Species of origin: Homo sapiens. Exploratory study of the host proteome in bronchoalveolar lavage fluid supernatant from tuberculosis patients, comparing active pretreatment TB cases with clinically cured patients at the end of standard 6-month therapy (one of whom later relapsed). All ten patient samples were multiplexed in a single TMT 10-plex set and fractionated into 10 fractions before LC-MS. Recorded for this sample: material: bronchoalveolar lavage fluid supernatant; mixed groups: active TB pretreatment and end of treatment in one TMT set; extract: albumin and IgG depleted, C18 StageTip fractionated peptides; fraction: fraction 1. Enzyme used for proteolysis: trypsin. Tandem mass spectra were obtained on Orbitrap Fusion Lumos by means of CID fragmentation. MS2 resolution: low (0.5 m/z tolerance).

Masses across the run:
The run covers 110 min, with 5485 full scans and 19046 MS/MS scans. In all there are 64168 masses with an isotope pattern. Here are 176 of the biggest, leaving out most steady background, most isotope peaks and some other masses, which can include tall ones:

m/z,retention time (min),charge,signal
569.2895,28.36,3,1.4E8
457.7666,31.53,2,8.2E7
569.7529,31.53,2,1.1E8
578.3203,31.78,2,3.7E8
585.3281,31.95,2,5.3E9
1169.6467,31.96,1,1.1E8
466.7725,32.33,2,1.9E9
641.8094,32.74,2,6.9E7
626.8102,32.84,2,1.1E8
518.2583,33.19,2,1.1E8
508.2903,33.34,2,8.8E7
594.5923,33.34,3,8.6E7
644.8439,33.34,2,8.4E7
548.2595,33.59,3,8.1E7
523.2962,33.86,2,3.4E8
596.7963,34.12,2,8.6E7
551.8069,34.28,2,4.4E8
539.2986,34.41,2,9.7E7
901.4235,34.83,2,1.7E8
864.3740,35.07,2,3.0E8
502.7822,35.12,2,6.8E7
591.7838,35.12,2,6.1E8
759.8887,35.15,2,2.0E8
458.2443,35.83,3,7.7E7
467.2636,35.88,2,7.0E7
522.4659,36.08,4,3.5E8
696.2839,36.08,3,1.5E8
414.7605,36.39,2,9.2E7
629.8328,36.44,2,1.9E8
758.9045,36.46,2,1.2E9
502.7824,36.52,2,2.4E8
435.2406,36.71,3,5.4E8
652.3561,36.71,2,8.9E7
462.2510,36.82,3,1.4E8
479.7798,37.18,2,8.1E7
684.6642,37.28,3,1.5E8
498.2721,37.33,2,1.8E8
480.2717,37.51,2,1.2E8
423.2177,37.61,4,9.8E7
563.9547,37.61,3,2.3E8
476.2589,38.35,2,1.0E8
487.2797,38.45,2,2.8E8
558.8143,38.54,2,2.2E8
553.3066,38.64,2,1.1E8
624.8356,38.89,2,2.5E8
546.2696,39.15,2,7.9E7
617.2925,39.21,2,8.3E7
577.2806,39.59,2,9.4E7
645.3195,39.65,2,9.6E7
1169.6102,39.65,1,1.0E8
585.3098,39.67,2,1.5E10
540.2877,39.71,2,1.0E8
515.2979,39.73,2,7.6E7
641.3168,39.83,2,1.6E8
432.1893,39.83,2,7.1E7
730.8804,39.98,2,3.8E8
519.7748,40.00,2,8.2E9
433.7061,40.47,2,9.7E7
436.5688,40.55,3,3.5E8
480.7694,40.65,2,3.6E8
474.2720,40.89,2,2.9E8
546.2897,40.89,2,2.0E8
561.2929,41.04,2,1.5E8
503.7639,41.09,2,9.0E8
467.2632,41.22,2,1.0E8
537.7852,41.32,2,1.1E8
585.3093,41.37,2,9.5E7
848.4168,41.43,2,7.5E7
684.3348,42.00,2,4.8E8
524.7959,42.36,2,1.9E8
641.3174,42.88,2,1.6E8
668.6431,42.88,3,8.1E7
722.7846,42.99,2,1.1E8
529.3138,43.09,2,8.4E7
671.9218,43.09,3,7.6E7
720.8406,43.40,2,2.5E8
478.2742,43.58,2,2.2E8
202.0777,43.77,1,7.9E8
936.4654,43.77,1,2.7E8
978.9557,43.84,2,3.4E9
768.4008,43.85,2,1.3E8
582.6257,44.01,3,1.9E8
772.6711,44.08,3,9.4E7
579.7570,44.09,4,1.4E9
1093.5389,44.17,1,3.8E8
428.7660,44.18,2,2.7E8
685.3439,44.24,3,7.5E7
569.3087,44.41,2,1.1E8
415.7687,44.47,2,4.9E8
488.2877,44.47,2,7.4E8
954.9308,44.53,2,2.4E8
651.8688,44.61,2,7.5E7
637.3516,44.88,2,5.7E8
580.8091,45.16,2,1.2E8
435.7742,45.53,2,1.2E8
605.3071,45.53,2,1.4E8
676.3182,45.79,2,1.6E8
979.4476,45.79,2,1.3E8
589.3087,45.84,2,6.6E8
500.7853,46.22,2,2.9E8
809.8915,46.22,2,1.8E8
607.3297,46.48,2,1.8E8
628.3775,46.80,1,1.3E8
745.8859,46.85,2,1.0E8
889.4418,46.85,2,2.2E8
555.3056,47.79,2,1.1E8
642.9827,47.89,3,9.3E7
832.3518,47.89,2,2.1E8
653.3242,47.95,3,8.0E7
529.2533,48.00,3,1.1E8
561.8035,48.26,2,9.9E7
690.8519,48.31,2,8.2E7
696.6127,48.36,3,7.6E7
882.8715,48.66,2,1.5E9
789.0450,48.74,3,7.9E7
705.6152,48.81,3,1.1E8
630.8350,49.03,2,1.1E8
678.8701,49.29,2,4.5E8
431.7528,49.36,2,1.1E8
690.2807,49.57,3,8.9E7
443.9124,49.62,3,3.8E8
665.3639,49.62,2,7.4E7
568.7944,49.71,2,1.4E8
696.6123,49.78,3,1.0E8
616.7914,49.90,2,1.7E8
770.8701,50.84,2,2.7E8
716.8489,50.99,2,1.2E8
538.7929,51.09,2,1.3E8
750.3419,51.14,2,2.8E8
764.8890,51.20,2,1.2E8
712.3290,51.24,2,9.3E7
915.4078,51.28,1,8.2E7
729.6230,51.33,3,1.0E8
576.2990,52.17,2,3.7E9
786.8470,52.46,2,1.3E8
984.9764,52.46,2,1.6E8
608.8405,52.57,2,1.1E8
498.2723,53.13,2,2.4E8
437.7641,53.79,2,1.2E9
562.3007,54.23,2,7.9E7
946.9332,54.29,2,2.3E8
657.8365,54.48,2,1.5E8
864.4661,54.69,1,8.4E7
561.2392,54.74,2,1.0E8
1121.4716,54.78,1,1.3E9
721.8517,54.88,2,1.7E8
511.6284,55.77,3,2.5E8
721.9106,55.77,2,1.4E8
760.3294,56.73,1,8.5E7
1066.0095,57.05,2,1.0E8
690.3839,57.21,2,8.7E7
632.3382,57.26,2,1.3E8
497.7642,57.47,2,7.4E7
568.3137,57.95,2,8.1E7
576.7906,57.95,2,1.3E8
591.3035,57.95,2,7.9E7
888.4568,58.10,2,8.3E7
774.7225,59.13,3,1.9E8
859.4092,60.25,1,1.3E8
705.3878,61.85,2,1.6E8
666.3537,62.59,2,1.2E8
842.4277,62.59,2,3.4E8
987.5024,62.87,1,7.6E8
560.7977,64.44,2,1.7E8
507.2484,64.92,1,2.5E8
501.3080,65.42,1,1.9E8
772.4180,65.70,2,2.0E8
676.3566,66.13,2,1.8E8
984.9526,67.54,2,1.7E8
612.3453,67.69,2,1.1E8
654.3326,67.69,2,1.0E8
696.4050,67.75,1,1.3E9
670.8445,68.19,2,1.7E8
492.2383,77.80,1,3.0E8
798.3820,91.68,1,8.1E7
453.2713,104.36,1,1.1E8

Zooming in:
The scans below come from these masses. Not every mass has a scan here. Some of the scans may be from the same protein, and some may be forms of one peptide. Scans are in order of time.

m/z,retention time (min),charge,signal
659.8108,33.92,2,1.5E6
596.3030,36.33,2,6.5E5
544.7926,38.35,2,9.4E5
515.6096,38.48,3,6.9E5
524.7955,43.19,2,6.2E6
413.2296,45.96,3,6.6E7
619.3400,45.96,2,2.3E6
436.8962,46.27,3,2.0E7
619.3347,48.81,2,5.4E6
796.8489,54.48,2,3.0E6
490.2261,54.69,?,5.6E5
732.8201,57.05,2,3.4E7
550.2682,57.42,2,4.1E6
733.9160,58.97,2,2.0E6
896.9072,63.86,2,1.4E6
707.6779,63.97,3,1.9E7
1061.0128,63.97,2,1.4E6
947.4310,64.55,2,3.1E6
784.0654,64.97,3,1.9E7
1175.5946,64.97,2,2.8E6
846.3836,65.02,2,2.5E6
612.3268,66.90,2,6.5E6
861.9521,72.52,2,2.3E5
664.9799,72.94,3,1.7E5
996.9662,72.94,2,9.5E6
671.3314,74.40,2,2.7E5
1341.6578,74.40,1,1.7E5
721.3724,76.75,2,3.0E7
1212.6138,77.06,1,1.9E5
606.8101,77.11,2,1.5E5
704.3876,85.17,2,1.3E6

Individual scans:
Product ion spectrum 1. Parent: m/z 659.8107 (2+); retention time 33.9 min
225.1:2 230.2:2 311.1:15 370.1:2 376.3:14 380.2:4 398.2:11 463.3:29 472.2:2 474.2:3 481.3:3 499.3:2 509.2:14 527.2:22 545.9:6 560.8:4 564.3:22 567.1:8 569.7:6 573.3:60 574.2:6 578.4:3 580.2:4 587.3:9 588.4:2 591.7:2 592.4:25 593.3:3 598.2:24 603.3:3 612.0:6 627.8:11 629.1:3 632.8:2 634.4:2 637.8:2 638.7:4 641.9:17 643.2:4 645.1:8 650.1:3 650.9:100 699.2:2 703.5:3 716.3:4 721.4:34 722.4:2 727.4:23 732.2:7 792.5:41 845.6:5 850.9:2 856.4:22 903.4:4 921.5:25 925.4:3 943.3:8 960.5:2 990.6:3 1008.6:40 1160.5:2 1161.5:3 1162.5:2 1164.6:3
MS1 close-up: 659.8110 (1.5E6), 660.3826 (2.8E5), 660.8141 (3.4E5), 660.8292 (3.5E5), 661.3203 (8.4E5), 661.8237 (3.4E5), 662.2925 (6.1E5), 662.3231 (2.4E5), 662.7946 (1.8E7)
Peptide: [Acetyl]-MHSEAEESK[TMT6plex]
Match confidence: confident, 99%
Source protein: Tumor necrosis factor alpha-induced protein 8 (TNFAIP8, O95379)
Fragment matches: 650.9 is parent-18^2, 573.3 is y8^2, 792.5 is y5, 1008.6 is y7, 721.4 is y4, 463.3 is y2, 921.5 is y6, 592.4 is y3, 598.2 is b5, 727.4 is b6, 564.3 is y8-18^2, 527.2 is b4, 856.4 is b7, 311.1 is b2, 509.2 is b4-18, 376.3 is y1, 398.2 is b3, 943.3 is b8, 580.2 is b5-18, 380.2 is b3-18, 903.4 is y6-18, 703.5 is y4-18, 593.3 is y3 iso1, 925.4 is b8-18, 370.1 is a3, 499.3 is a4, 722.4 is y4 iso1

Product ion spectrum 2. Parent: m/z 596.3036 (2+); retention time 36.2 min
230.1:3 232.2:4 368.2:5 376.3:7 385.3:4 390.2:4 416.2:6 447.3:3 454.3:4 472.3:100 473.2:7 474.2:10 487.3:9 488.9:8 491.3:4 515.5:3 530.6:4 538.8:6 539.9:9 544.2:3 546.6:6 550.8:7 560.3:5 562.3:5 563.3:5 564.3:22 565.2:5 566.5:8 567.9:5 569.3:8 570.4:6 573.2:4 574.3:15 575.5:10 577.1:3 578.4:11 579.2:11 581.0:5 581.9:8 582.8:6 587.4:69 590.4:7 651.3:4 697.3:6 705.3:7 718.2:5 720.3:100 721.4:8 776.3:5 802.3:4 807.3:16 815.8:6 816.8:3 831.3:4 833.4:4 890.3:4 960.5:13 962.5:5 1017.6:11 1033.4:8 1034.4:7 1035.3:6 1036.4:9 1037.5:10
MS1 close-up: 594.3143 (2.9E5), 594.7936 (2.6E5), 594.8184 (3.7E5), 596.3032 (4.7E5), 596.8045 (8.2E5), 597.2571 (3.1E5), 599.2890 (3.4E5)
Peptide: [TMT6plex]-ENSC[Carbamidomethyl]LSPR
Match confidence: possible, 50%
Could also be: [TMT6plex]-EC[Carbamidomethyl]QALEGR [unlikely, 15%]
Different peptides fit this precursor.
Source protein: Dedicator of cytokinesis protein 4 (DOCK4, Q8N1I0), if the peptide is right
Fragment matches (first sequence): 472.3 is y4, 720.3 is b4, 587.4 is parent-18^2, 1017.6 is b7, 721.4 is b4 iso1, 560.3 is b3, 454.3 is y4-18

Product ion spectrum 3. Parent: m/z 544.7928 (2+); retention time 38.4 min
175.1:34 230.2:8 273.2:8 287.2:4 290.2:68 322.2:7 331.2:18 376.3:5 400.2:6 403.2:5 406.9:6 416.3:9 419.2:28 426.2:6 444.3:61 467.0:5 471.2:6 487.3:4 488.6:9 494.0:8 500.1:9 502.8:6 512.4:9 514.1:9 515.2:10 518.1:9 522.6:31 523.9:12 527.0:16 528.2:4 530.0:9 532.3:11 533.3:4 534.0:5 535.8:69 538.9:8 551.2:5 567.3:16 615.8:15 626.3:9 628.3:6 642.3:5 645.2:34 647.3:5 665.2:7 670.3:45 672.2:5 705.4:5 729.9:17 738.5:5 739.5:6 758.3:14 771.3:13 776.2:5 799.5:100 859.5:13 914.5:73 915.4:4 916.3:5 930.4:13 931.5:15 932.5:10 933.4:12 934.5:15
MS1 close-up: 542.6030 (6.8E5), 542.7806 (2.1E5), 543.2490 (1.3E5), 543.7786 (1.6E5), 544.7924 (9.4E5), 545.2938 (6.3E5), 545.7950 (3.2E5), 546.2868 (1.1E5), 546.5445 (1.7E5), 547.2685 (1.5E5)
Peptide: [TMT6plex]-TIPEEDR
Match confidence: probable, 95%
Source protein: Importin-7 (IPO7, O95373)
Fragment matches: 799.5 is b5, 914.5 is b6, 535.8 is parent-18^2, 290.2 is y2, 444.3 is b2, 670.3 is b4, 175.1 is y1, 645.2 is y5, 419.2 is y3, 331.2 is b1, 758.3 is y6, 416.3 is a2, 273.2 is y2-17, 426.2 is b2-18, 628.3 is y5-17, 915.4 is b6 iso1

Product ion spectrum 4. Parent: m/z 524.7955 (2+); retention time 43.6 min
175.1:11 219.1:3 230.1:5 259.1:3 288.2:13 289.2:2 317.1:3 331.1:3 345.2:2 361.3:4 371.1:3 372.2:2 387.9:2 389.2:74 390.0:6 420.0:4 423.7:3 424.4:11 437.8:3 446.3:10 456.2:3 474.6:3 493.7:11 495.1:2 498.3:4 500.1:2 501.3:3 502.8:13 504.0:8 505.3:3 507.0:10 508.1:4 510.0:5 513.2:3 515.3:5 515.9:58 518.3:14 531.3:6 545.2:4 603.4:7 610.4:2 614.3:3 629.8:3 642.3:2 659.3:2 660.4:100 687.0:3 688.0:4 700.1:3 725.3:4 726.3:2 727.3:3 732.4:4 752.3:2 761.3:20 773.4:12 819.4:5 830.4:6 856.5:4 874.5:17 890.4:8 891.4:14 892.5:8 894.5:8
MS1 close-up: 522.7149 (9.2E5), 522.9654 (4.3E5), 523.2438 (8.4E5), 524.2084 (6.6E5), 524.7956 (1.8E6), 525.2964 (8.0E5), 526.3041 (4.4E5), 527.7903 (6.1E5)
Peptide: [TMT6plex]-SEVDLTR
Match confidence: possible, 55%
Could also be: [TMT6plex]-SVDETLR [possible, 45%]
Different peptides fit this precursor.
Source protein: GMP reductase 2 (GMPR2, Q9P2T1), if the peptide is right
Fragment matches (first sequence): 660.4 is b4, 389.2 is y3, 515.9 is parent-18^2, 874.5 is b6, 773.4 is b5, 175.1 is y1, 446.3 is b2, 603.4 is y5, 856.5 is b6-18, 732.4 is y6, 317.1 is b1, 642.3 is b4-18

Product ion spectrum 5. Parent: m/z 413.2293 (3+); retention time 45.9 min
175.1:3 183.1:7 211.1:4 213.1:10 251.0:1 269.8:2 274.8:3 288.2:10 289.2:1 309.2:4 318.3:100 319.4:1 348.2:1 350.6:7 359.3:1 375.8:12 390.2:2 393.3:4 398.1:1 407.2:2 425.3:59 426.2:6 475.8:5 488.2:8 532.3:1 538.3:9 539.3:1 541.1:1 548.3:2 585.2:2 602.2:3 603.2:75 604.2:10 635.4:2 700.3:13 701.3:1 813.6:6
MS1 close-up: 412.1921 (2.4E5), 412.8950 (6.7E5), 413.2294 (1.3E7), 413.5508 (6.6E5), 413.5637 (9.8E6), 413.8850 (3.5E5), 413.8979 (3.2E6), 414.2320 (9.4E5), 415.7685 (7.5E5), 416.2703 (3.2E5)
Peptide: [TMT6plex]-EEDPIHLR
Match confidence: confident, 99%
Source protein: Low affinity immunoglobulin gamma Fc region receptor III-B (FCGR3B, O75015) (or a close relative)
Fragment matches: 318.3 is y5^2, 603.2 is b3, 425.3 is y3, 700.3 is b4, 375.8 is y6^2, 288.2 is y2, 213.1 is y3^2, 604.2 is b3 iso1, 538.3 is y4, 488.2 is b2, 350.6 is b4^2, 426.2 is y3 iso1, 475.8 is b6^2, 309.2 is y5-18^2, 175.1 is y1, 269.8 is y4^2, 635.4 is y5, 359.3 is b1, 701.3 is b4 iso1, 539.3 is y4 iso1

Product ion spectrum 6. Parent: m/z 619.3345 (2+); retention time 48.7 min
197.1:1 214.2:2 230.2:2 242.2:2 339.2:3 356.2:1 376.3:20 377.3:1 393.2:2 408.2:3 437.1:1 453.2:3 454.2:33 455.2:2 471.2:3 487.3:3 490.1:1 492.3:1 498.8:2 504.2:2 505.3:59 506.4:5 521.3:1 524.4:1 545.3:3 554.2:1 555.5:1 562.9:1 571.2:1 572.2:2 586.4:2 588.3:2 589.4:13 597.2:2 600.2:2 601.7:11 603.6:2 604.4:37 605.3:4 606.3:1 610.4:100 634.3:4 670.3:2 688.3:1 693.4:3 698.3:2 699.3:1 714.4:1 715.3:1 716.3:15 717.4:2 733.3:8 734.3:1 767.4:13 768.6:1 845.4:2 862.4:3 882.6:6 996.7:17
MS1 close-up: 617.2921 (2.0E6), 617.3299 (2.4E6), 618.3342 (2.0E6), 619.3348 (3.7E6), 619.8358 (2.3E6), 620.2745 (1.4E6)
Peptide: QINDYVEK[TMT6plex]
Match confidence: confident, 99%
Source protein: Alpha-1-antitrypsin (SERPINA1, P01009)
Fragment matches: 610.4 is parent-18^2, 505.3 is y2, 604.4 is y3, 454.2 is b4-17, 376.3 is y1, 996.7 is y6, 716.3 is b6-17, 767.4 is y4, 733.3 is b6, 882.6 is y5, 506.4 is y2 iso1, 634.3 is b5, 605.3 is y3 iso1, 862.4 is b7, 453.2 is b4-18, 471.2 is b4, 339.2 is b3-17, 487.3 is y2-18, 214.2 is a2, 242.2 is b2, 845.4 is b7-17, 586.4 is y3-18, 455.2 is b4-17 iso1, 717.4 is b6-17 iso1, 377.3 is y1 iso1, 734.3 is b6 iso1, 768.6 is y4 iso1

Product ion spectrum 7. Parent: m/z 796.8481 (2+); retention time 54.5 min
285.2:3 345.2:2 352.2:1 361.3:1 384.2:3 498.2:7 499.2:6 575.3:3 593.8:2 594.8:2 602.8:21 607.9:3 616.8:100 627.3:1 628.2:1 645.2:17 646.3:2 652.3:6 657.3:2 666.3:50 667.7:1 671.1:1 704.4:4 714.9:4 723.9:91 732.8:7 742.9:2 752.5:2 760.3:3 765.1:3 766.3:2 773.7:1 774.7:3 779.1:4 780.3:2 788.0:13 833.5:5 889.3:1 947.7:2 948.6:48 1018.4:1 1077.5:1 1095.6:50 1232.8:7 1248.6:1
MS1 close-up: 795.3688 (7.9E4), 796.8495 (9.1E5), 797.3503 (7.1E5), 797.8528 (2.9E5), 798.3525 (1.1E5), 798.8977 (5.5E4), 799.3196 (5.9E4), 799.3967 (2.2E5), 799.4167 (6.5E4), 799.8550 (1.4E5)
Peptide: [TMT6plex]-DTEEEDFHVDQ
Match confidence: confident, 99%
Source protein: Alpha-1-antitrypsin (SERPINA1, P01009)
Fragment matches: 616.8 is b8^2, 723.9 is b10^2, 1095.6 is b7, 666.3 is b9^2, 948.6 is b6, 645.2 is y5, 788.0 is parent-18^2, 498.2 is y4, 1232.8 is b8, 833.5 is b5, 704.4 is b4, 575.3 is b3, 760.3 is y6, 646.3 is y5 iso1, 361.3 is y3

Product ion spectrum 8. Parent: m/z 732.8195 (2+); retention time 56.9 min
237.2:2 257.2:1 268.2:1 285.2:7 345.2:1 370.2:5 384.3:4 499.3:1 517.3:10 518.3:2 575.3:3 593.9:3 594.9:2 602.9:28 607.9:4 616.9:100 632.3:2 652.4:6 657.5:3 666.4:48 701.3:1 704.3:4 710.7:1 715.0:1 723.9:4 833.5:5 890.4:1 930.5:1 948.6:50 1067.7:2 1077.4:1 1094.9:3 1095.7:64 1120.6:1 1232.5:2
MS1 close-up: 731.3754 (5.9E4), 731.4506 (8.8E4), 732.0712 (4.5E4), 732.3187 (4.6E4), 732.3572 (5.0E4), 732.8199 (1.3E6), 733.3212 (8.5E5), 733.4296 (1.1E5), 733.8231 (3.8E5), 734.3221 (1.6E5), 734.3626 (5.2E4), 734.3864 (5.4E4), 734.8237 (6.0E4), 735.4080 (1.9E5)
Compared with scan 7, the neutral mass is about 128.06 Da lighter. Recurring here: that scan's b3, b4, b5, b6, b7, b8, b8^2 and b9^2. Moved by the same mass: scan 7's y4 to 370.2 (y3 here), y5 to 517.3 (y4 here).
Peptide: [TMT6plex]-DTEEEDFHVD
Match confidence: confident, 99%
Source protein: Alpha-1-antitrypsin (SERPINA1, P01009)
Fragment matches: 616.9 is b8^2, 1095.7 is b7, 948.6 is b6, 666.4 is b9^2, 517.3 is y4, 833.5 is b5, 370.2 is y3, 607.9 is b8-18^2, 723.9 is parent-18^2, 704.3 is b4, 575.3 is b3, 518.3 is y4 iso1, 1232.5 is b8, 345.2 is b1

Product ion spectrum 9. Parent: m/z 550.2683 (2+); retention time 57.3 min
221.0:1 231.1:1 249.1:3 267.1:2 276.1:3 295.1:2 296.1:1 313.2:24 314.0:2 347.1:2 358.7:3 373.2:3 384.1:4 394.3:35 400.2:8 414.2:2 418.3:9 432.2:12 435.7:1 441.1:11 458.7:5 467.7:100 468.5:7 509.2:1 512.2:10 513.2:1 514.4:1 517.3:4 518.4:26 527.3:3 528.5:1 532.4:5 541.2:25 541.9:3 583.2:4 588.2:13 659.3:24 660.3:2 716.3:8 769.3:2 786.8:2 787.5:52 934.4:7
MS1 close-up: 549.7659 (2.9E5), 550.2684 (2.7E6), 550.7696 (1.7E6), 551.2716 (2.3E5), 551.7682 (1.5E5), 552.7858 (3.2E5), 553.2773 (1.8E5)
Peptide: [TMT6plex]-GTEAAGAM[Oxidation]F
Match confidence: confident, 99%
Source protein: Alpha-1-antitrypsin (SERPINA1, P01009)
Fragment matches: 787.5 is b7, 541.2 is parent-18^2, 659.3 is b5, 313.2 is y2, 588.2 is b4, 441.1 is y4, 512.2 is y5, 716.3 is b6, 934.4 is b8, 517.3 is b3, 583.2 is y6, 384.1 is y3, 660.3 is b5 iso1, 513.2 is y5 iso1

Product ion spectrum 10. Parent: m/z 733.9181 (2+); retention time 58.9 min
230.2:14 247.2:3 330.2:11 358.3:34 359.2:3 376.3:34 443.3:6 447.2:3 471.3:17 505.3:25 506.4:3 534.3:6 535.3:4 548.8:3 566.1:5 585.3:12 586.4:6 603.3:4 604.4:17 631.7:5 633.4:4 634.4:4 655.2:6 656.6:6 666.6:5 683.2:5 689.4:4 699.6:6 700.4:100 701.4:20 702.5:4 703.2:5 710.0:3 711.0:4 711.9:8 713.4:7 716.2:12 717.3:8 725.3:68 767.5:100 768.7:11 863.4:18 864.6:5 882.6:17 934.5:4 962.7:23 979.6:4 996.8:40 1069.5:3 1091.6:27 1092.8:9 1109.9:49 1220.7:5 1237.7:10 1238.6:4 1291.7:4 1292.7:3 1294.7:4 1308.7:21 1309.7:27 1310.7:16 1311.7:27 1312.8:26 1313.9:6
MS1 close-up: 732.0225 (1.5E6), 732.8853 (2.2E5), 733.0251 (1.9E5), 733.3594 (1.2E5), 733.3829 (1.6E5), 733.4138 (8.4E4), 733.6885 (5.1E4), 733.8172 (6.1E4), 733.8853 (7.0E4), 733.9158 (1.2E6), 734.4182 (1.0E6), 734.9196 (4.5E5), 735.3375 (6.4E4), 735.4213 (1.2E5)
Against scan 6, the neutral mass is about 229.17 Da heavier. Recurring here: scan 6's y1, y2, y3, y4, y5 and y6. Moved by the same mass: scan 6's b2 to 471.3, b4 to 700.4, b5 to 863.4, b6 to 962.7, b7 to 1091.6.
Peptide: [TMT6plex]-QINDYVEK[TMT6plex]
Match confidence: confident, 99%
Source protein: Alpha-1-antitrypsin (SERPINA1, P01009)
Fragment matches: 700.4 is b4, 767.5 is y4, 725.3 is parent-18^2, 1109.9 is y7, 996.8 is y6, 358.3 is b1, 376.3 is y1, 1091.6 is b7, 505.3 is y2, 962.7 is b6, 701.4 is b4 iso1, 863.4 is b5, 471.3 is b2, 604.4 is y3, 882.6 is y5, 585.3 is b3, 330.2 is a1, 768.7 is y4 iso1, 1092.8 is b7 iso1, 443.3 is a2, 359.2 is b1 iso1, 506.4 is y2 iso1

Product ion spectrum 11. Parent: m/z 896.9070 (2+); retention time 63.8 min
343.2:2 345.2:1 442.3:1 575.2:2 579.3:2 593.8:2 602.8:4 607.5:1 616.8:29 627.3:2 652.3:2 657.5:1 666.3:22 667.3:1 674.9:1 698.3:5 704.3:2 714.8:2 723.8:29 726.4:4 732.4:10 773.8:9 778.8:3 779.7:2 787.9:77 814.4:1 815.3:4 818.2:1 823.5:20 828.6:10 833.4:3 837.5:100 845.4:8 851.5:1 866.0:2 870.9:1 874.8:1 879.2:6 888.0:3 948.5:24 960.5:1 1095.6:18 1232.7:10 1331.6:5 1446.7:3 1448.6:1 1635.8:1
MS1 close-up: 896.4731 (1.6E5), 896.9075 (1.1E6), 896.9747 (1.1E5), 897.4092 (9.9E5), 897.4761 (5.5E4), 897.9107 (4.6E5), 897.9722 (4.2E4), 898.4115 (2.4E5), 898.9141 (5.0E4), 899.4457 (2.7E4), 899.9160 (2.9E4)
Relative to scan 7, the neutral mass is about 200.12 Da heavier. Recurring here: that scan's b4, b5, b6, b7, b8, b8^2, b9^2 and b10^2. Shifted by that mass: that scan's y4 to 698.3 (y6 here), y5 to 845.4 (y7 here).
Peptide: [TMT6plex]-DTEEEDFHVDQVT
Match confidence: confident, 99%
Source protein: Alpha-1-antitrypsin (SERPINA1, P01009)
Fragment matches: 837.5 is b12^2, 787.9 is b11^2, 616.8 is b8^2, 723.8 is b10^2, 948.5 is b6, 666.3 is b9^2, 1095.6 is b7, 828.6 is b12-18^2, 1232.7 is b8, 845.4 is y7, 1331.6 is b9, 698.3 is y6, 815.3 is b5-18, 1446.7 is b10, 833.4 is b5, 888.0 is parent-18^2, 704.3 is b4, 345.2 is b1

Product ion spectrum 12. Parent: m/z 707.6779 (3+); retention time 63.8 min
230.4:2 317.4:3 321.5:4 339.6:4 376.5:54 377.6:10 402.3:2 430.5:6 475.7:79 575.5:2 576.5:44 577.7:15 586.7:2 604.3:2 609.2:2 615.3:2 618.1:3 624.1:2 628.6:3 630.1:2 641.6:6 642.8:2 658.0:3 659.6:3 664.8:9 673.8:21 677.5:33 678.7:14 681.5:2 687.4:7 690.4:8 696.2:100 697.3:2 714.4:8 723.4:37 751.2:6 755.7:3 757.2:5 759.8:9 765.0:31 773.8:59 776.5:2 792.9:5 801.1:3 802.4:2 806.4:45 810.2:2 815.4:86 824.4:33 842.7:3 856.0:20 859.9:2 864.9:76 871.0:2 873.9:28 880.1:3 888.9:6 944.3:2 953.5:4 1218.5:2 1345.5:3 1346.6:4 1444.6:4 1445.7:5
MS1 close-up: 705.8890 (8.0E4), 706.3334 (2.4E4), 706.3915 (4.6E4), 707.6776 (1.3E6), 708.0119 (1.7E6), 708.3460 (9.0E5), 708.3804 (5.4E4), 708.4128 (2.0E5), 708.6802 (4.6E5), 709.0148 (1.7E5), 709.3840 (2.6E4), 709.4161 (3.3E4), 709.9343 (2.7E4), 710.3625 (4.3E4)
Peptide: DTEEEDFHVDQVTTVK[TMT6plex]
Match confidence: confident, 99%
Source protein: Alpha-1-antitrypsin (SERPINA1, P01009)
Fragment matches: 475.7 is y2, 376.5 is y1, 576.5 is y3, 677.5 is y4, 377.6 is y1 iso1, 759.8 is y11^2, 888.9 is y13^2, 953.5 is y14^2, 339.6 is y4^2, 1444.6 is b12, 1345.5 is b11, 659.6 is y4-18, 628.6 is y9^2, 776.5 is y5, 604.3 is b5

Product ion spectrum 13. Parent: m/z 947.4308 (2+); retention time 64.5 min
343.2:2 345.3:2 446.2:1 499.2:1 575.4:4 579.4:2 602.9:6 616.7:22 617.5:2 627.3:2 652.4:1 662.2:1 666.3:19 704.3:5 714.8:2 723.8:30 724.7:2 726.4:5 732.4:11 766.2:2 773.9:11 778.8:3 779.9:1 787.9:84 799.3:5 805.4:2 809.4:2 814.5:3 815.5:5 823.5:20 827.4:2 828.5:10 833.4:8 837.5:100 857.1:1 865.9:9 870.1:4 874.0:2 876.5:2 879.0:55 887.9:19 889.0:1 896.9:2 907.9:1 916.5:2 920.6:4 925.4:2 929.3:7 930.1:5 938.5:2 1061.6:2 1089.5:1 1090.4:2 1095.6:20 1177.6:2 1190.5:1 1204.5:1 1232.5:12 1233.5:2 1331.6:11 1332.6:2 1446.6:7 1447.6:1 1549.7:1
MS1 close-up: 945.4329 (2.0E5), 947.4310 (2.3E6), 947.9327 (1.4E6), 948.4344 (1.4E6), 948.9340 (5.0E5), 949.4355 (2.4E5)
Relative to scan 11, this peptide measures about 101.05 Da heavier. The peaks in common include that scan's b8, b8^2, b9, b9^2, b10, b10^2, b11^2 and b12^2. Shifted by that mass: that scan's y6 to 799.3 (y7 here).
Peptide: [TMT6plex]-DTEEEDFHVDQVTT
Match confidence: confident, 99%
Source protein: Alpha-1-antitrypsin (SERPINA1, P01009)
Fragment matches: 837.5 is b12^2, 787.9 is b11^2, 879.0 is b13-18^2, 723.8 is b10^2, 616.7 is b8^2, 1095.6 is b7, 887.9 is b13^2, 666.3 is b9^2, 1232.5 is b8, 1331.6 is b9, 828.5 is b12-18^2, 833.4 is b5, 1446.6 is b10, 799.3 is y7, 704.3 is b4, 815.5 is b5-18, 575.4 is b3, 1233.5 is b8 iso1, 1332.6 is b9 iso1, 1447.6 is b10 iso1

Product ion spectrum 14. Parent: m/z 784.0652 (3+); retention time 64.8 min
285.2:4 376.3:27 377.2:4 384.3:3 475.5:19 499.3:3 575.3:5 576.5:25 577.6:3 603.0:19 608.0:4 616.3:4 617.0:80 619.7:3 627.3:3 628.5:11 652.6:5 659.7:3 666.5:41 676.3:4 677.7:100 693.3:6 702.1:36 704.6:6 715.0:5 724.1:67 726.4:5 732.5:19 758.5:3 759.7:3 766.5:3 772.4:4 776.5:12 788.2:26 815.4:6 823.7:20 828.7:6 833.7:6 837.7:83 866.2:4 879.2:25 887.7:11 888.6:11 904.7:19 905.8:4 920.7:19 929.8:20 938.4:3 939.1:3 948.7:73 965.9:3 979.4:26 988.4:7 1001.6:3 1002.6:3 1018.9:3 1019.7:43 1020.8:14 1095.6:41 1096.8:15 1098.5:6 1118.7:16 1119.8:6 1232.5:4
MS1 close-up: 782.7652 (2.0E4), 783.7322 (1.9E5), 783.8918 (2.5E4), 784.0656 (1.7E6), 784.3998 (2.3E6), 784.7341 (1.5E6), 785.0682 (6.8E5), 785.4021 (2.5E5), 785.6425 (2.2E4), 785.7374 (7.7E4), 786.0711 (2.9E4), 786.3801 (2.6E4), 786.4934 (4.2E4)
Against scan 12, this peptide measures about 229.16 Da heavier. The peaks in common include that scan's y1, y2, y3, y4, y5 and y9^2.
Peptide: [TMT6plex]-DTEEEDFHVDQVTTVK[TMT6plex]
Match confidence: confident, 99%
Source protein: Alpha-1-antitrypsin (SERPINA1, P01009)
Fragment matches: 677.7 is y4, 837.7 is b12^2, 617.0 is b8^2, 724.1 is b10^2, 1019.7 is y7, 1095.6 is b7, 666.5 is b9^2, 702.1 is y10^2, 376.3 is y1, 979.4 is b15-18^2 or b15-17^2, 788.2 is b11^2, 576.5 is y3, 929.8 is b14-18^2 or b14-17^2, 904.7 is y6, 475.5 is y2, 1118.7 is y8, 1020.8 is y7 iso1, 776.5 is y5, 887.7 is y6-17, 628.5 is y9^2, 1119.8 is y8 iso1, 575.3 is b3, 1232.5 is b8, 905.8 is y6 iso1, 377.2 is y1 iso1, 577.6 is y3 iso1, 1001.6 is y7-18

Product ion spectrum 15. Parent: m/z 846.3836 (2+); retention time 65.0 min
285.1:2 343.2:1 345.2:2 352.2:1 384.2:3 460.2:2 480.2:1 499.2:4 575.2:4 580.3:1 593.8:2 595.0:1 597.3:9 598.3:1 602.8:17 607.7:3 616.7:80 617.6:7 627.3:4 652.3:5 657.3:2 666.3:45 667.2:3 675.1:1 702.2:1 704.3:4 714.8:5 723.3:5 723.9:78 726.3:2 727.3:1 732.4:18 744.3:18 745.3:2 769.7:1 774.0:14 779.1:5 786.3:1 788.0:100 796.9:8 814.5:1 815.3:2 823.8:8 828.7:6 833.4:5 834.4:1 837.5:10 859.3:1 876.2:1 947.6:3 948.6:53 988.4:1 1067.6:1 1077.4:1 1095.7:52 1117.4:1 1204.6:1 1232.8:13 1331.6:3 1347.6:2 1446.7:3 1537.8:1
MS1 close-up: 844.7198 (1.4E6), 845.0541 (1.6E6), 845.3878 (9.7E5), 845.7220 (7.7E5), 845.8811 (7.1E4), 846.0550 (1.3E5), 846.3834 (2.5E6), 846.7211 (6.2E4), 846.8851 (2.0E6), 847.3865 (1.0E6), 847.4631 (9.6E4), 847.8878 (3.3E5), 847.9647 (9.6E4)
Relative to scan 7, this peptide measures about 99.07 Da heavier. Shared peaks include that scan's b4, b5, b6, b7, b8, b8^2, b9^2 and b10^2. Shifted by that mass: scan 7's y4 to 597.3 (y5 here), y5 to 744.3 (y6 here).
Peptide: [TMT6plex]-DTEEEDFHVDQV
Match confidence: confident, 99%
Source protein: Alpha-1-antitrypsin (SERPINA1, P01009)
Fragment matches: 788.0 is b11^2, 616.7 is b8^2, 723.9 is b10^2, 948.6 is b6, 1095.7 is b7, 666.3 is b9^2, 744.3 is y6, 1232.8 is b8, 837.5 is parent-18^2, 597.3 is y5, 833.4 is b5, 704.3 is b4, 575.2 is b3, 1446.7 is b10, 1331.6 is b9, 745.3 is y6 iso1, 815.3 is b5-18, 598.3 is y5 iso1, 834.4 is b5 iso1

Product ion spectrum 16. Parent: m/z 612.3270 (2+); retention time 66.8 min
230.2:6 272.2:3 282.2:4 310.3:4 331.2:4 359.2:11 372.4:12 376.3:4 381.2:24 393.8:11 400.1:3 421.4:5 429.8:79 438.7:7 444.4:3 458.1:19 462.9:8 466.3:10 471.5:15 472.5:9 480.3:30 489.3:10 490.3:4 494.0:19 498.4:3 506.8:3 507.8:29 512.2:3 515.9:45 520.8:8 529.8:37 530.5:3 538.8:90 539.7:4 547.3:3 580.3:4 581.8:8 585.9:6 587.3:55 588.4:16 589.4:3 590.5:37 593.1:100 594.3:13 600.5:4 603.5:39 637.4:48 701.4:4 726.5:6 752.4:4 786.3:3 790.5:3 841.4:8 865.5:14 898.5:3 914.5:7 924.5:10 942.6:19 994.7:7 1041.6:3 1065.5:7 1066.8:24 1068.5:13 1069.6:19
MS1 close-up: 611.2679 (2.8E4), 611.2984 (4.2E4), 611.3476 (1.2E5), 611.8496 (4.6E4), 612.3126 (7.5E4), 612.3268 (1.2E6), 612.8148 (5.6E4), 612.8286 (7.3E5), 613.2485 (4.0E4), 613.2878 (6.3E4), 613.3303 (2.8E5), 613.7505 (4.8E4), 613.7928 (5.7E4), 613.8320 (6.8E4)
Peptide: [TMT6plex]-ELDRDTVF
Match confidence: confident, 99%
Source protein: Alpha-1-antitrypsin (SERPINA1, P01009)
Fragment matches: 429.8 is b5^2, 587.3 is b3, 637.4 is y5, 603.5 is parent-18^2, 529.8 is b7^2, 480.3 is b6^2, 942.6 is b6-17, 588.4 is b3 iso1, 865.5 is y7, 372.4 is b4^2, 359.2 is b1, 841.4 is b5-17, 726.5 is b4-17, 752.4 is y6, 331.2 is a1, 1041.6 is b7-17, 444.4 is a2

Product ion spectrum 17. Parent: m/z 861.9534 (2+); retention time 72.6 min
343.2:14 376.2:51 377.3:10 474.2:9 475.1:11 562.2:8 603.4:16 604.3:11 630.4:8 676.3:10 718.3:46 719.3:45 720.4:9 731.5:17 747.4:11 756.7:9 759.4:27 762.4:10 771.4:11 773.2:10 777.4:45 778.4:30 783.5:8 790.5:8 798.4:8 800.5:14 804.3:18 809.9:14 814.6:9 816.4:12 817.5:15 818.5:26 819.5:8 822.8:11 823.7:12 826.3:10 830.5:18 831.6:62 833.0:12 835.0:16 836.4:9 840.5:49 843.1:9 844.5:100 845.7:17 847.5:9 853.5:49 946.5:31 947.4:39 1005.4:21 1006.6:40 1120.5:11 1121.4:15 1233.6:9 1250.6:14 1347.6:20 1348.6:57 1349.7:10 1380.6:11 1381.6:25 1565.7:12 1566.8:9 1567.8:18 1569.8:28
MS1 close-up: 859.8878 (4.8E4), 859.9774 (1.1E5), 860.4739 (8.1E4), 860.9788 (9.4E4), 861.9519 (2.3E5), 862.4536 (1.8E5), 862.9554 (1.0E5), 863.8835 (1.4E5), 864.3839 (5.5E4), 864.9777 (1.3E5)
Peptide: [TMT6plex]-IMEDLDTNADK[TMT6plex]
Match confidence: confident, 99%
Source protein: Protein S100-A9 (S100A9, P06702)
Fragment matches: 831.6 is b5, 376.2 is y1, 718.3 is b4, 777.4 is y5, 946.5 is b6, 759.4 is y5-18, 1005.4 is y7, 1347.6 is b10, 603.4 is b3, 343.2 is b1, 1380.6 is y10, 1120.5 is y8, 377.3 is y1 iso1, 676.3 is y4, 474.2 is b2 or y2-17, 562.2 is y3

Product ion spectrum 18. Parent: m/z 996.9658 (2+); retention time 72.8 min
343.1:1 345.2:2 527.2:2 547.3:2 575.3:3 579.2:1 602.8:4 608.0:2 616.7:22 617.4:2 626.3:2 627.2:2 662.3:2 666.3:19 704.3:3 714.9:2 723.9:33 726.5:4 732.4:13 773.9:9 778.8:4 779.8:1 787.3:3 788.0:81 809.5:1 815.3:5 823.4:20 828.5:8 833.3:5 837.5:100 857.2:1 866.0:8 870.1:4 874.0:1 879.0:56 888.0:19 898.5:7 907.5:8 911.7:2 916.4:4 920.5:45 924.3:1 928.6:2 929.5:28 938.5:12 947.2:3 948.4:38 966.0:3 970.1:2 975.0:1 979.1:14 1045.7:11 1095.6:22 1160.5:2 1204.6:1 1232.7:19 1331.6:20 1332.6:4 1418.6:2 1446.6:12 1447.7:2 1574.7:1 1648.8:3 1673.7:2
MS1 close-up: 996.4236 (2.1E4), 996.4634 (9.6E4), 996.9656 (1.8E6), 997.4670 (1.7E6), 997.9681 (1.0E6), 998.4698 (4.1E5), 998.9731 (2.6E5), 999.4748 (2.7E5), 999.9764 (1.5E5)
Against scan 13, this peptide measures about 99.07 Da heavier. Recurring here: scan 13's b8^2, b9, b9^2, b10, b10^2, b11^2, b12^2 and b13^2. Shifted by that mass: scan 13's y7 to 898.5 (y8 here).
Peptide: [TMT6plex]-DTEEEDFHVDQVTTV
Match confidence: confident, 99%
Source protein: Alpha-1-antitrypsin (SERPINA1, P01009)
Fragment matches: 837.5 is b12^2, 788.0 is b11^2, 879.0 is b13-18^2, 920.5 is a6, 948.4 is b6, 723.9 is b10^2, 929.5 is b14-18^2, 616.7 is b8^2, 1095.6 is b7, 1331.6 is b9, 1232.7 is b8, 888.0 is b13^2, 666.3 is b9^2, 938.5 is b14^2, 1446.6 is b10, 1045.7 is y9, 828.5 is b12-18^2, 898.5 is y8, 815.3 is b5-18, 833.3 is b5, 1332.6 is b9 iso1, 778.8 is b11-18^2, 704.3 is b4, 1648.8 is y14, 575.3 is b3, 1447.7 is b10 iso1, 662.3 is y6, 1574.7 is b11

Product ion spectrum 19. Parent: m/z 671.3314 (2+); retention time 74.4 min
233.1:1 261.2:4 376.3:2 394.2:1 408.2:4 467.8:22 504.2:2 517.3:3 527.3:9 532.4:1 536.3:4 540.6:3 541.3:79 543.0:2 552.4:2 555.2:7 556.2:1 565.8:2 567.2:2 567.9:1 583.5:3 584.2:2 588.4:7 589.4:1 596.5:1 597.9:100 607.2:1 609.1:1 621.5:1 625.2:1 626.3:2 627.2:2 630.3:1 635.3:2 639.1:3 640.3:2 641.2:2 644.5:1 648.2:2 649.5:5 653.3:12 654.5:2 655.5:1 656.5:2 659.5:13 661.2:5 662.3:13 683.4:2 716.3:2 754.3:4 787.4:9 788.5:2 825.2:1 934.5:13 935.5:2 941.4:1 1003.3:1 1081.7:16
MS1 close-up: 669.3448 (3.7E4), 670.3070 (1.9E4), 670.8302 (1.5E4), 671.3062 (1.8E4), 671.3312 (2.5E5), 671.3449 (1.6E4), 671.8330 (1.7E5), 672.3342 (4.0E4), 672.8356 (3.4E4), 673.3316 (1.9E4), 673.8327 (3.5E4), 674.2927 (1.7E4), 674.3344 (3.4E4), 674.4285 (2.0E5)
Relative to scan 9, the neutral mass is about 242.13 Da heavier. Shared peaks include scan 9's b3, b4, b5, b7 and b8. Moved by the same mass: that scan's y2 to 555.2 (y4 here), y5 to 754.3 (y7 here).
Peptide: [TMT6plex]-GTEAAGAM[Oxidation]FLE
Match confidence: confident, 99%
Source protein: Alpha-1-antitrypsin (SERPINA1, P01009)
Fragment matches: 1081.7 is b9, 659.5 is b5, 934.5 is b8, 662.3 is parent-18^2, 787.4 is b7, 555.2 is y4, 588.4 is b4, 408.2 is y3, 754.3 is y7, 261.2 is y2, 517.3 is b3, 935.5 is b8 iso1, 788.5 is b7 iso1, 589.4 is b4 iso1, 556.2 is y4 iso1

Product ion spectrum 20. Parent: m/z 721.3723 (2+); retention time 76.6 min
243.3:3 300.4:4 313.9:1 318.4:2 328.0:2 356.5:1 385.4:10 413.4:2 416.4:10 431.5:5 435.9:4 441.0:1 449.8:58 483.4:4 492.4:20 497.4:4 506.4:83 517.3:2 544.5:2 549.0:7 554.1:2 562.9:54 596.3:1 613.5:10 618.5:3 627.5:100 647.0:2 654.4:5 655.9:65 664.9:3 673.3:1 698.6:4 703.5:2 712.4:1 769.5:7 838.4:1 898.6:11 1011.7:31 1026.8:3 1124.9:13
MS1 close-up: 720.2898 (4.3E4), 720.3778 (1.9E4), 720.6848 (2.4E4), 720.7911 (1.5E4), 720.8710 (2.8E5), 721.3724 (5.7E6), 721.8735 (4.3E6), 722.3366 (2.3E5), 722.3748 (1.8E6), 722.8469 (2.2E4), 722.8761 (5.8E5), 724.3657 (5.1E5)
Peptide: [TMT6plex]-ADTHDEILEGL
Match confidence: confident, 99%
Source protein: Alpha-1-antitrypsin (SERPINA1, P01009)
Fragment matches: 627.5 is b9^2, 506.4 is b7^2, 655.9 is b10^2, 449.8 is b6^2, 562.9 is b8^2, 1011.7 is b7, 1124.9 is b8, 898.6 is b6, 416.4 is b2, 385.4 is b5^2, 769.5 is b5, 654.4 is b4, 431.5 is y4, 300.4 is y3-18, 1026.8 is y9, 413.4 is y4-18, 544.5 is y5, 318.4 is y3

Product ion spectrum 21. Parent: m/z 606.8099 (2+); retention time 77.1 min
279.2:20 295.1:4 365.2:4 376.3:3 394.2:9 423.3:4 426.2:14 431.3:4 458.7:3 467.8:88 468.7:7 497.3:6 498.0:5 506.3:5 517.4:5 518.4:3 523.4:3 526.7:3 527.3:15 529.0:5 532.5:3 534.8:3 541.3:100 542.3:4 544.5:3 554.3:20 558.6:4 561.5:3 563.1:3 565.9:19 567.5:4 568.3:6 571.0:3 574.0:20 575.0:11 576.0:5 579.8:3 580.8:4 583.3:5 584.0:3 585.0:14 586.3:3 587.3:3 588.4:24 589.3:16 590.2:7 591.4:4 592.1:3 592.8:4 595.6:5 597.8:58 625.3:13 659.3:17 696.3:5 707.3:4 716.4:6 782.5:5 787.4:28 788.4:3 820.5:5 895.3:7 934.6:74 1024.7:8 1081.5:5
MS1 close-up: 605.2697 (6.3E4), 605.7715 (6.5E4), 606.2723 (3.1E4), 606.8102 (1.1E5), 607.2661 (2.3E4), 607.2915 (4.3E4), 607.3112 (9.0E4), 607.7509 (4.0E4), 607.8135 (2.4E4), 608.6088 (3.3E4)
Compared with scan 9, this peptide measures about 113.08 Da heavier. Shared peaks include scan 9's b3, b4, b5, b6, b7 and b8. Moved by the same mass: that scan's y2 to 426.2 (y3 here), y3 to 497.3 (y4 here), y4 to 554.3 (y5 here), y5 to 625.3 (y6 here), y6 to 696.3 (y7 here).
Peptide: [TMT6plex]-GTEAAGAM[Oxidation]FL
Match confidence: confident, 99%
Source protein: Alpha-1-antitrypsin (SERPINA1, P01009)
Fragment matches: 934.6 is b8, 597.8 is parent-18^2, 787.4 is b7, 588.4 is b4, 279.2 is y2, 554.3 is y5, 659.3 is b5, 426.2 is y3, 625.3 is y6, 497.3 is y4, 716.4 is b6, 1081.5 is b9, 696.3 is y7, 517.4 is b3, 788.4 is b7 iso1

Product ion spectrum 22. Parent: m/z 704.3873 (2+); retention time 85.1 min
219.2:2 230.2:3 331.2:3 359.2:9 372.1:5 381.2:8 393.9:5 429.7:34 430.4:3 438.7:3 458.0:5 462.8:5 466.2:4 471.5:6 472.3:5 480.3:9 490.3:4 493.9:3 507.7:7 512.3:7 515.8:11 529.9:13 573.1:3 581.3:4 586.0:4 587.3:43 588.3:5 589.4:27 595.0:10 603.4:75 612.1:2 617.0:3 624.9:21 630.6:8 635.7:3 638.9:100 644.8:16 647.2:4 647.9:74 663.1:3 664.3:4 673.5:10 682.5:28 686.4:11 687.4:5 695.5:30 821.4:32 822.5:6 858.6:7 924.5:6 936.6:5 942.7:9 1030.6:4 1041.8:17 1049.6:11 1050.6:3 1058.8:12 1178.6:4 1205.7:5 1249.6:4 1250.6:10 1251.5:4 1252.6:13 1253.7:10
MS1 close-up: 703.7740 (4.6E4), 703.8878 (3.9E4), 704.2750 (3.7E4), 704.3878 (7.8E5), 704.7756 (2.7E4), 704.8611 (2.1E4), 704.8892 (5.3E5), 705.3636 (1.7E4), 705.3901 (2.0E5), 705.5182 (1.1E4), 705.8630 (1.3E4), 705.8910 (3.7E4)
Compared with scan 16, the neutral mass is about 184.12 Da heavier. The peaks in common include that scan's b1, b3, b5^2, b6^2 and b7^2. Shifted by that mass: that scan's y5 to 821.4 (y7 here), y6 to 936.6 (y8 here), y7 to 1049.6 (y9 here).
Peptide: [TMT6plex]-ELDRDTVFAL
Match confidence: confident, 99%
Source protein: Alpha-1-antitrypsin (SERPINA1, P01009)
Fragment matches: 638.9 is b9^2, 603.4 is b8^2, 587.3 is b3, 429.7 is b5^2, 821.4 is y7, 695.5 is parent-18^2, 529.9 is b7^2, 1049.6 is y9, 480.3 is b6^2, 359.2 is b1, 822.5 is y7 iso1, 472.3 is b2, 1205.7 is b8, 936.6 is y8, 588.3 is b3 iso1, 1030.6 is a7, 1050.6 is y9 iso1, 331.2 is a1

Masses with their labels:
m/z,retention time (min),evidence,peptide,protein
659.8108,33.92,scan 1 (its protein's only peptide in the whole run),[Acetyl]-MHSEAEESK[TMT6plex],TNFAIP8 (rests on one peptide)
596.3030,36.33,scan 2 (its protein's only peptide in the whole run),[TMT6plex]-ENSC[Carbamidomethyl]LSPR (only a guess),"DOCK4, if the peptide is right (rests on one peptide)"
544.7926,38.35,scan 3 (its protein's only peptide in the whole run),[TMT6plex]-TIPEEDR,IPO7 (rests on one peptide)
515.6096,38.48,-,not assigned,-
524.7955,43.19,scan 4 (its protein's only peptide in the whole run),[TMT6plex]-SEVDLTR (uncertain),"GMPR2, if the peptide is right (rests on one peptide)"
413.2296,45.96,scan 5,[TMT6plex]-EEDPIHLR,FCGR3B (or a close relative)
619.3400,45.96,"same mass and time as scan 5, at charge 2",[TMT6plex]-EEDPIHLR,FCGR3B (or a close relative)
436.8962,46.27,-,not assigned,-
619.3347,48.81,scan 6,QINDYVEK[TMT6plex],SERPINA1
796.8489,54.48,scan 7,[TMT6plex]-DTEEEDFHVDQ,SERPINA1
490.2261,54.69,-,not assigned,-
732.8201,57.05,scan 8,[TMT6plex]-DTEEEDFHVD,SERPINA1
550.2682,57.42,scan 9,[TMT6plex]-GTEAAGAM[Oxidation]F,SERPINA1
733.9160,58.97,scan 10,[TMT6plex]-QINDYVEK[TMT6plex],SERPINA1
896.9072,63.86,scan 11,[TMT6plex]-DTEEEDFHVDQVT,SERPINA1
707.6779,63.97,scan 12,DTEEEDFHVDQVTTVK[TMT6plex],SERPINA1
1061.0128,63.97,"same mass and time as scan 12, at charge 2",DTEEEDFHVDQVTTVK[TMT6plex],SERPINA1
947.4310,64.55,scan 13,[TMT6plex]-DTEEEDFHVDQVTT,SERPINA1
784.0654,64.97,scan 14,[TMT6plex]-DTEEEDFHVDQVTTVK[TMT6plex],SERPINA1
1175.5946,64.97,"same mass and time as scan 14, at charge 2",[TMT6plex]-DTEEEDFHVDQVTTVK[TMT6plex],SERPINA1
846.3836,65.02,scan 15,[TMT6plex]-DTEEEDFHVDQV,SERPINA1
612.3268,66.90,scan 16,[TMT6plex]-ELDRDTVF,SERPINA1
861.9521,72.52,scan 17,[TMT6plex]-IMEDLDTNADK[TMT6plex],S100A9
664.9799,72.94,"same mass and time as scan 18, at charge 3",[TMT6plex]-DTEEEDFHVDQVTTV,SERPINA1
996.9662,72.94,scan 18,[TMT6plex]-DTEEEDFHVDQVTTV,SERPINA1
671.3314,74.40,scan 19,[TMT6plex]-GTEAAGAM[Oxidation]FLE,SERPINA1
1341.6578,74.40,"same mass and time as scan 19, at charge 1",[TMT6plex]-GTEAAGAM[Oxidation]FLE,SERPINA1
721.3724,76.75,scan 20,[TMT6plex]-ADTHDEILEGL,SERPINA1
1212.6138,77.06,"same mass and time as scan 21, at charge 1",[TMT6plex]-GTEAAGAM[Oxidation]FL,SERPINA1
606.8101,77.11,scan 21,[TMT6plex]-GTEAAGAM[Oxidation]FL,SERPINA1
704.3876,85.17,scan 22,[TMT6plex]-ELDRDTVFAL,SERPINA1

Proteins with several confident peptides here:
- Scans 6, 7, 8, 9, 10, 11, 12, 13, 14, 15, 16, 18, 19, 20, 21 and 22: 14 peptides of Alpha-1-antitrypsin (SERPINA1, P01009). These scans cover residues 94-104, 180-187, 199-208, 226-241 and 368-378 of its 418 residues.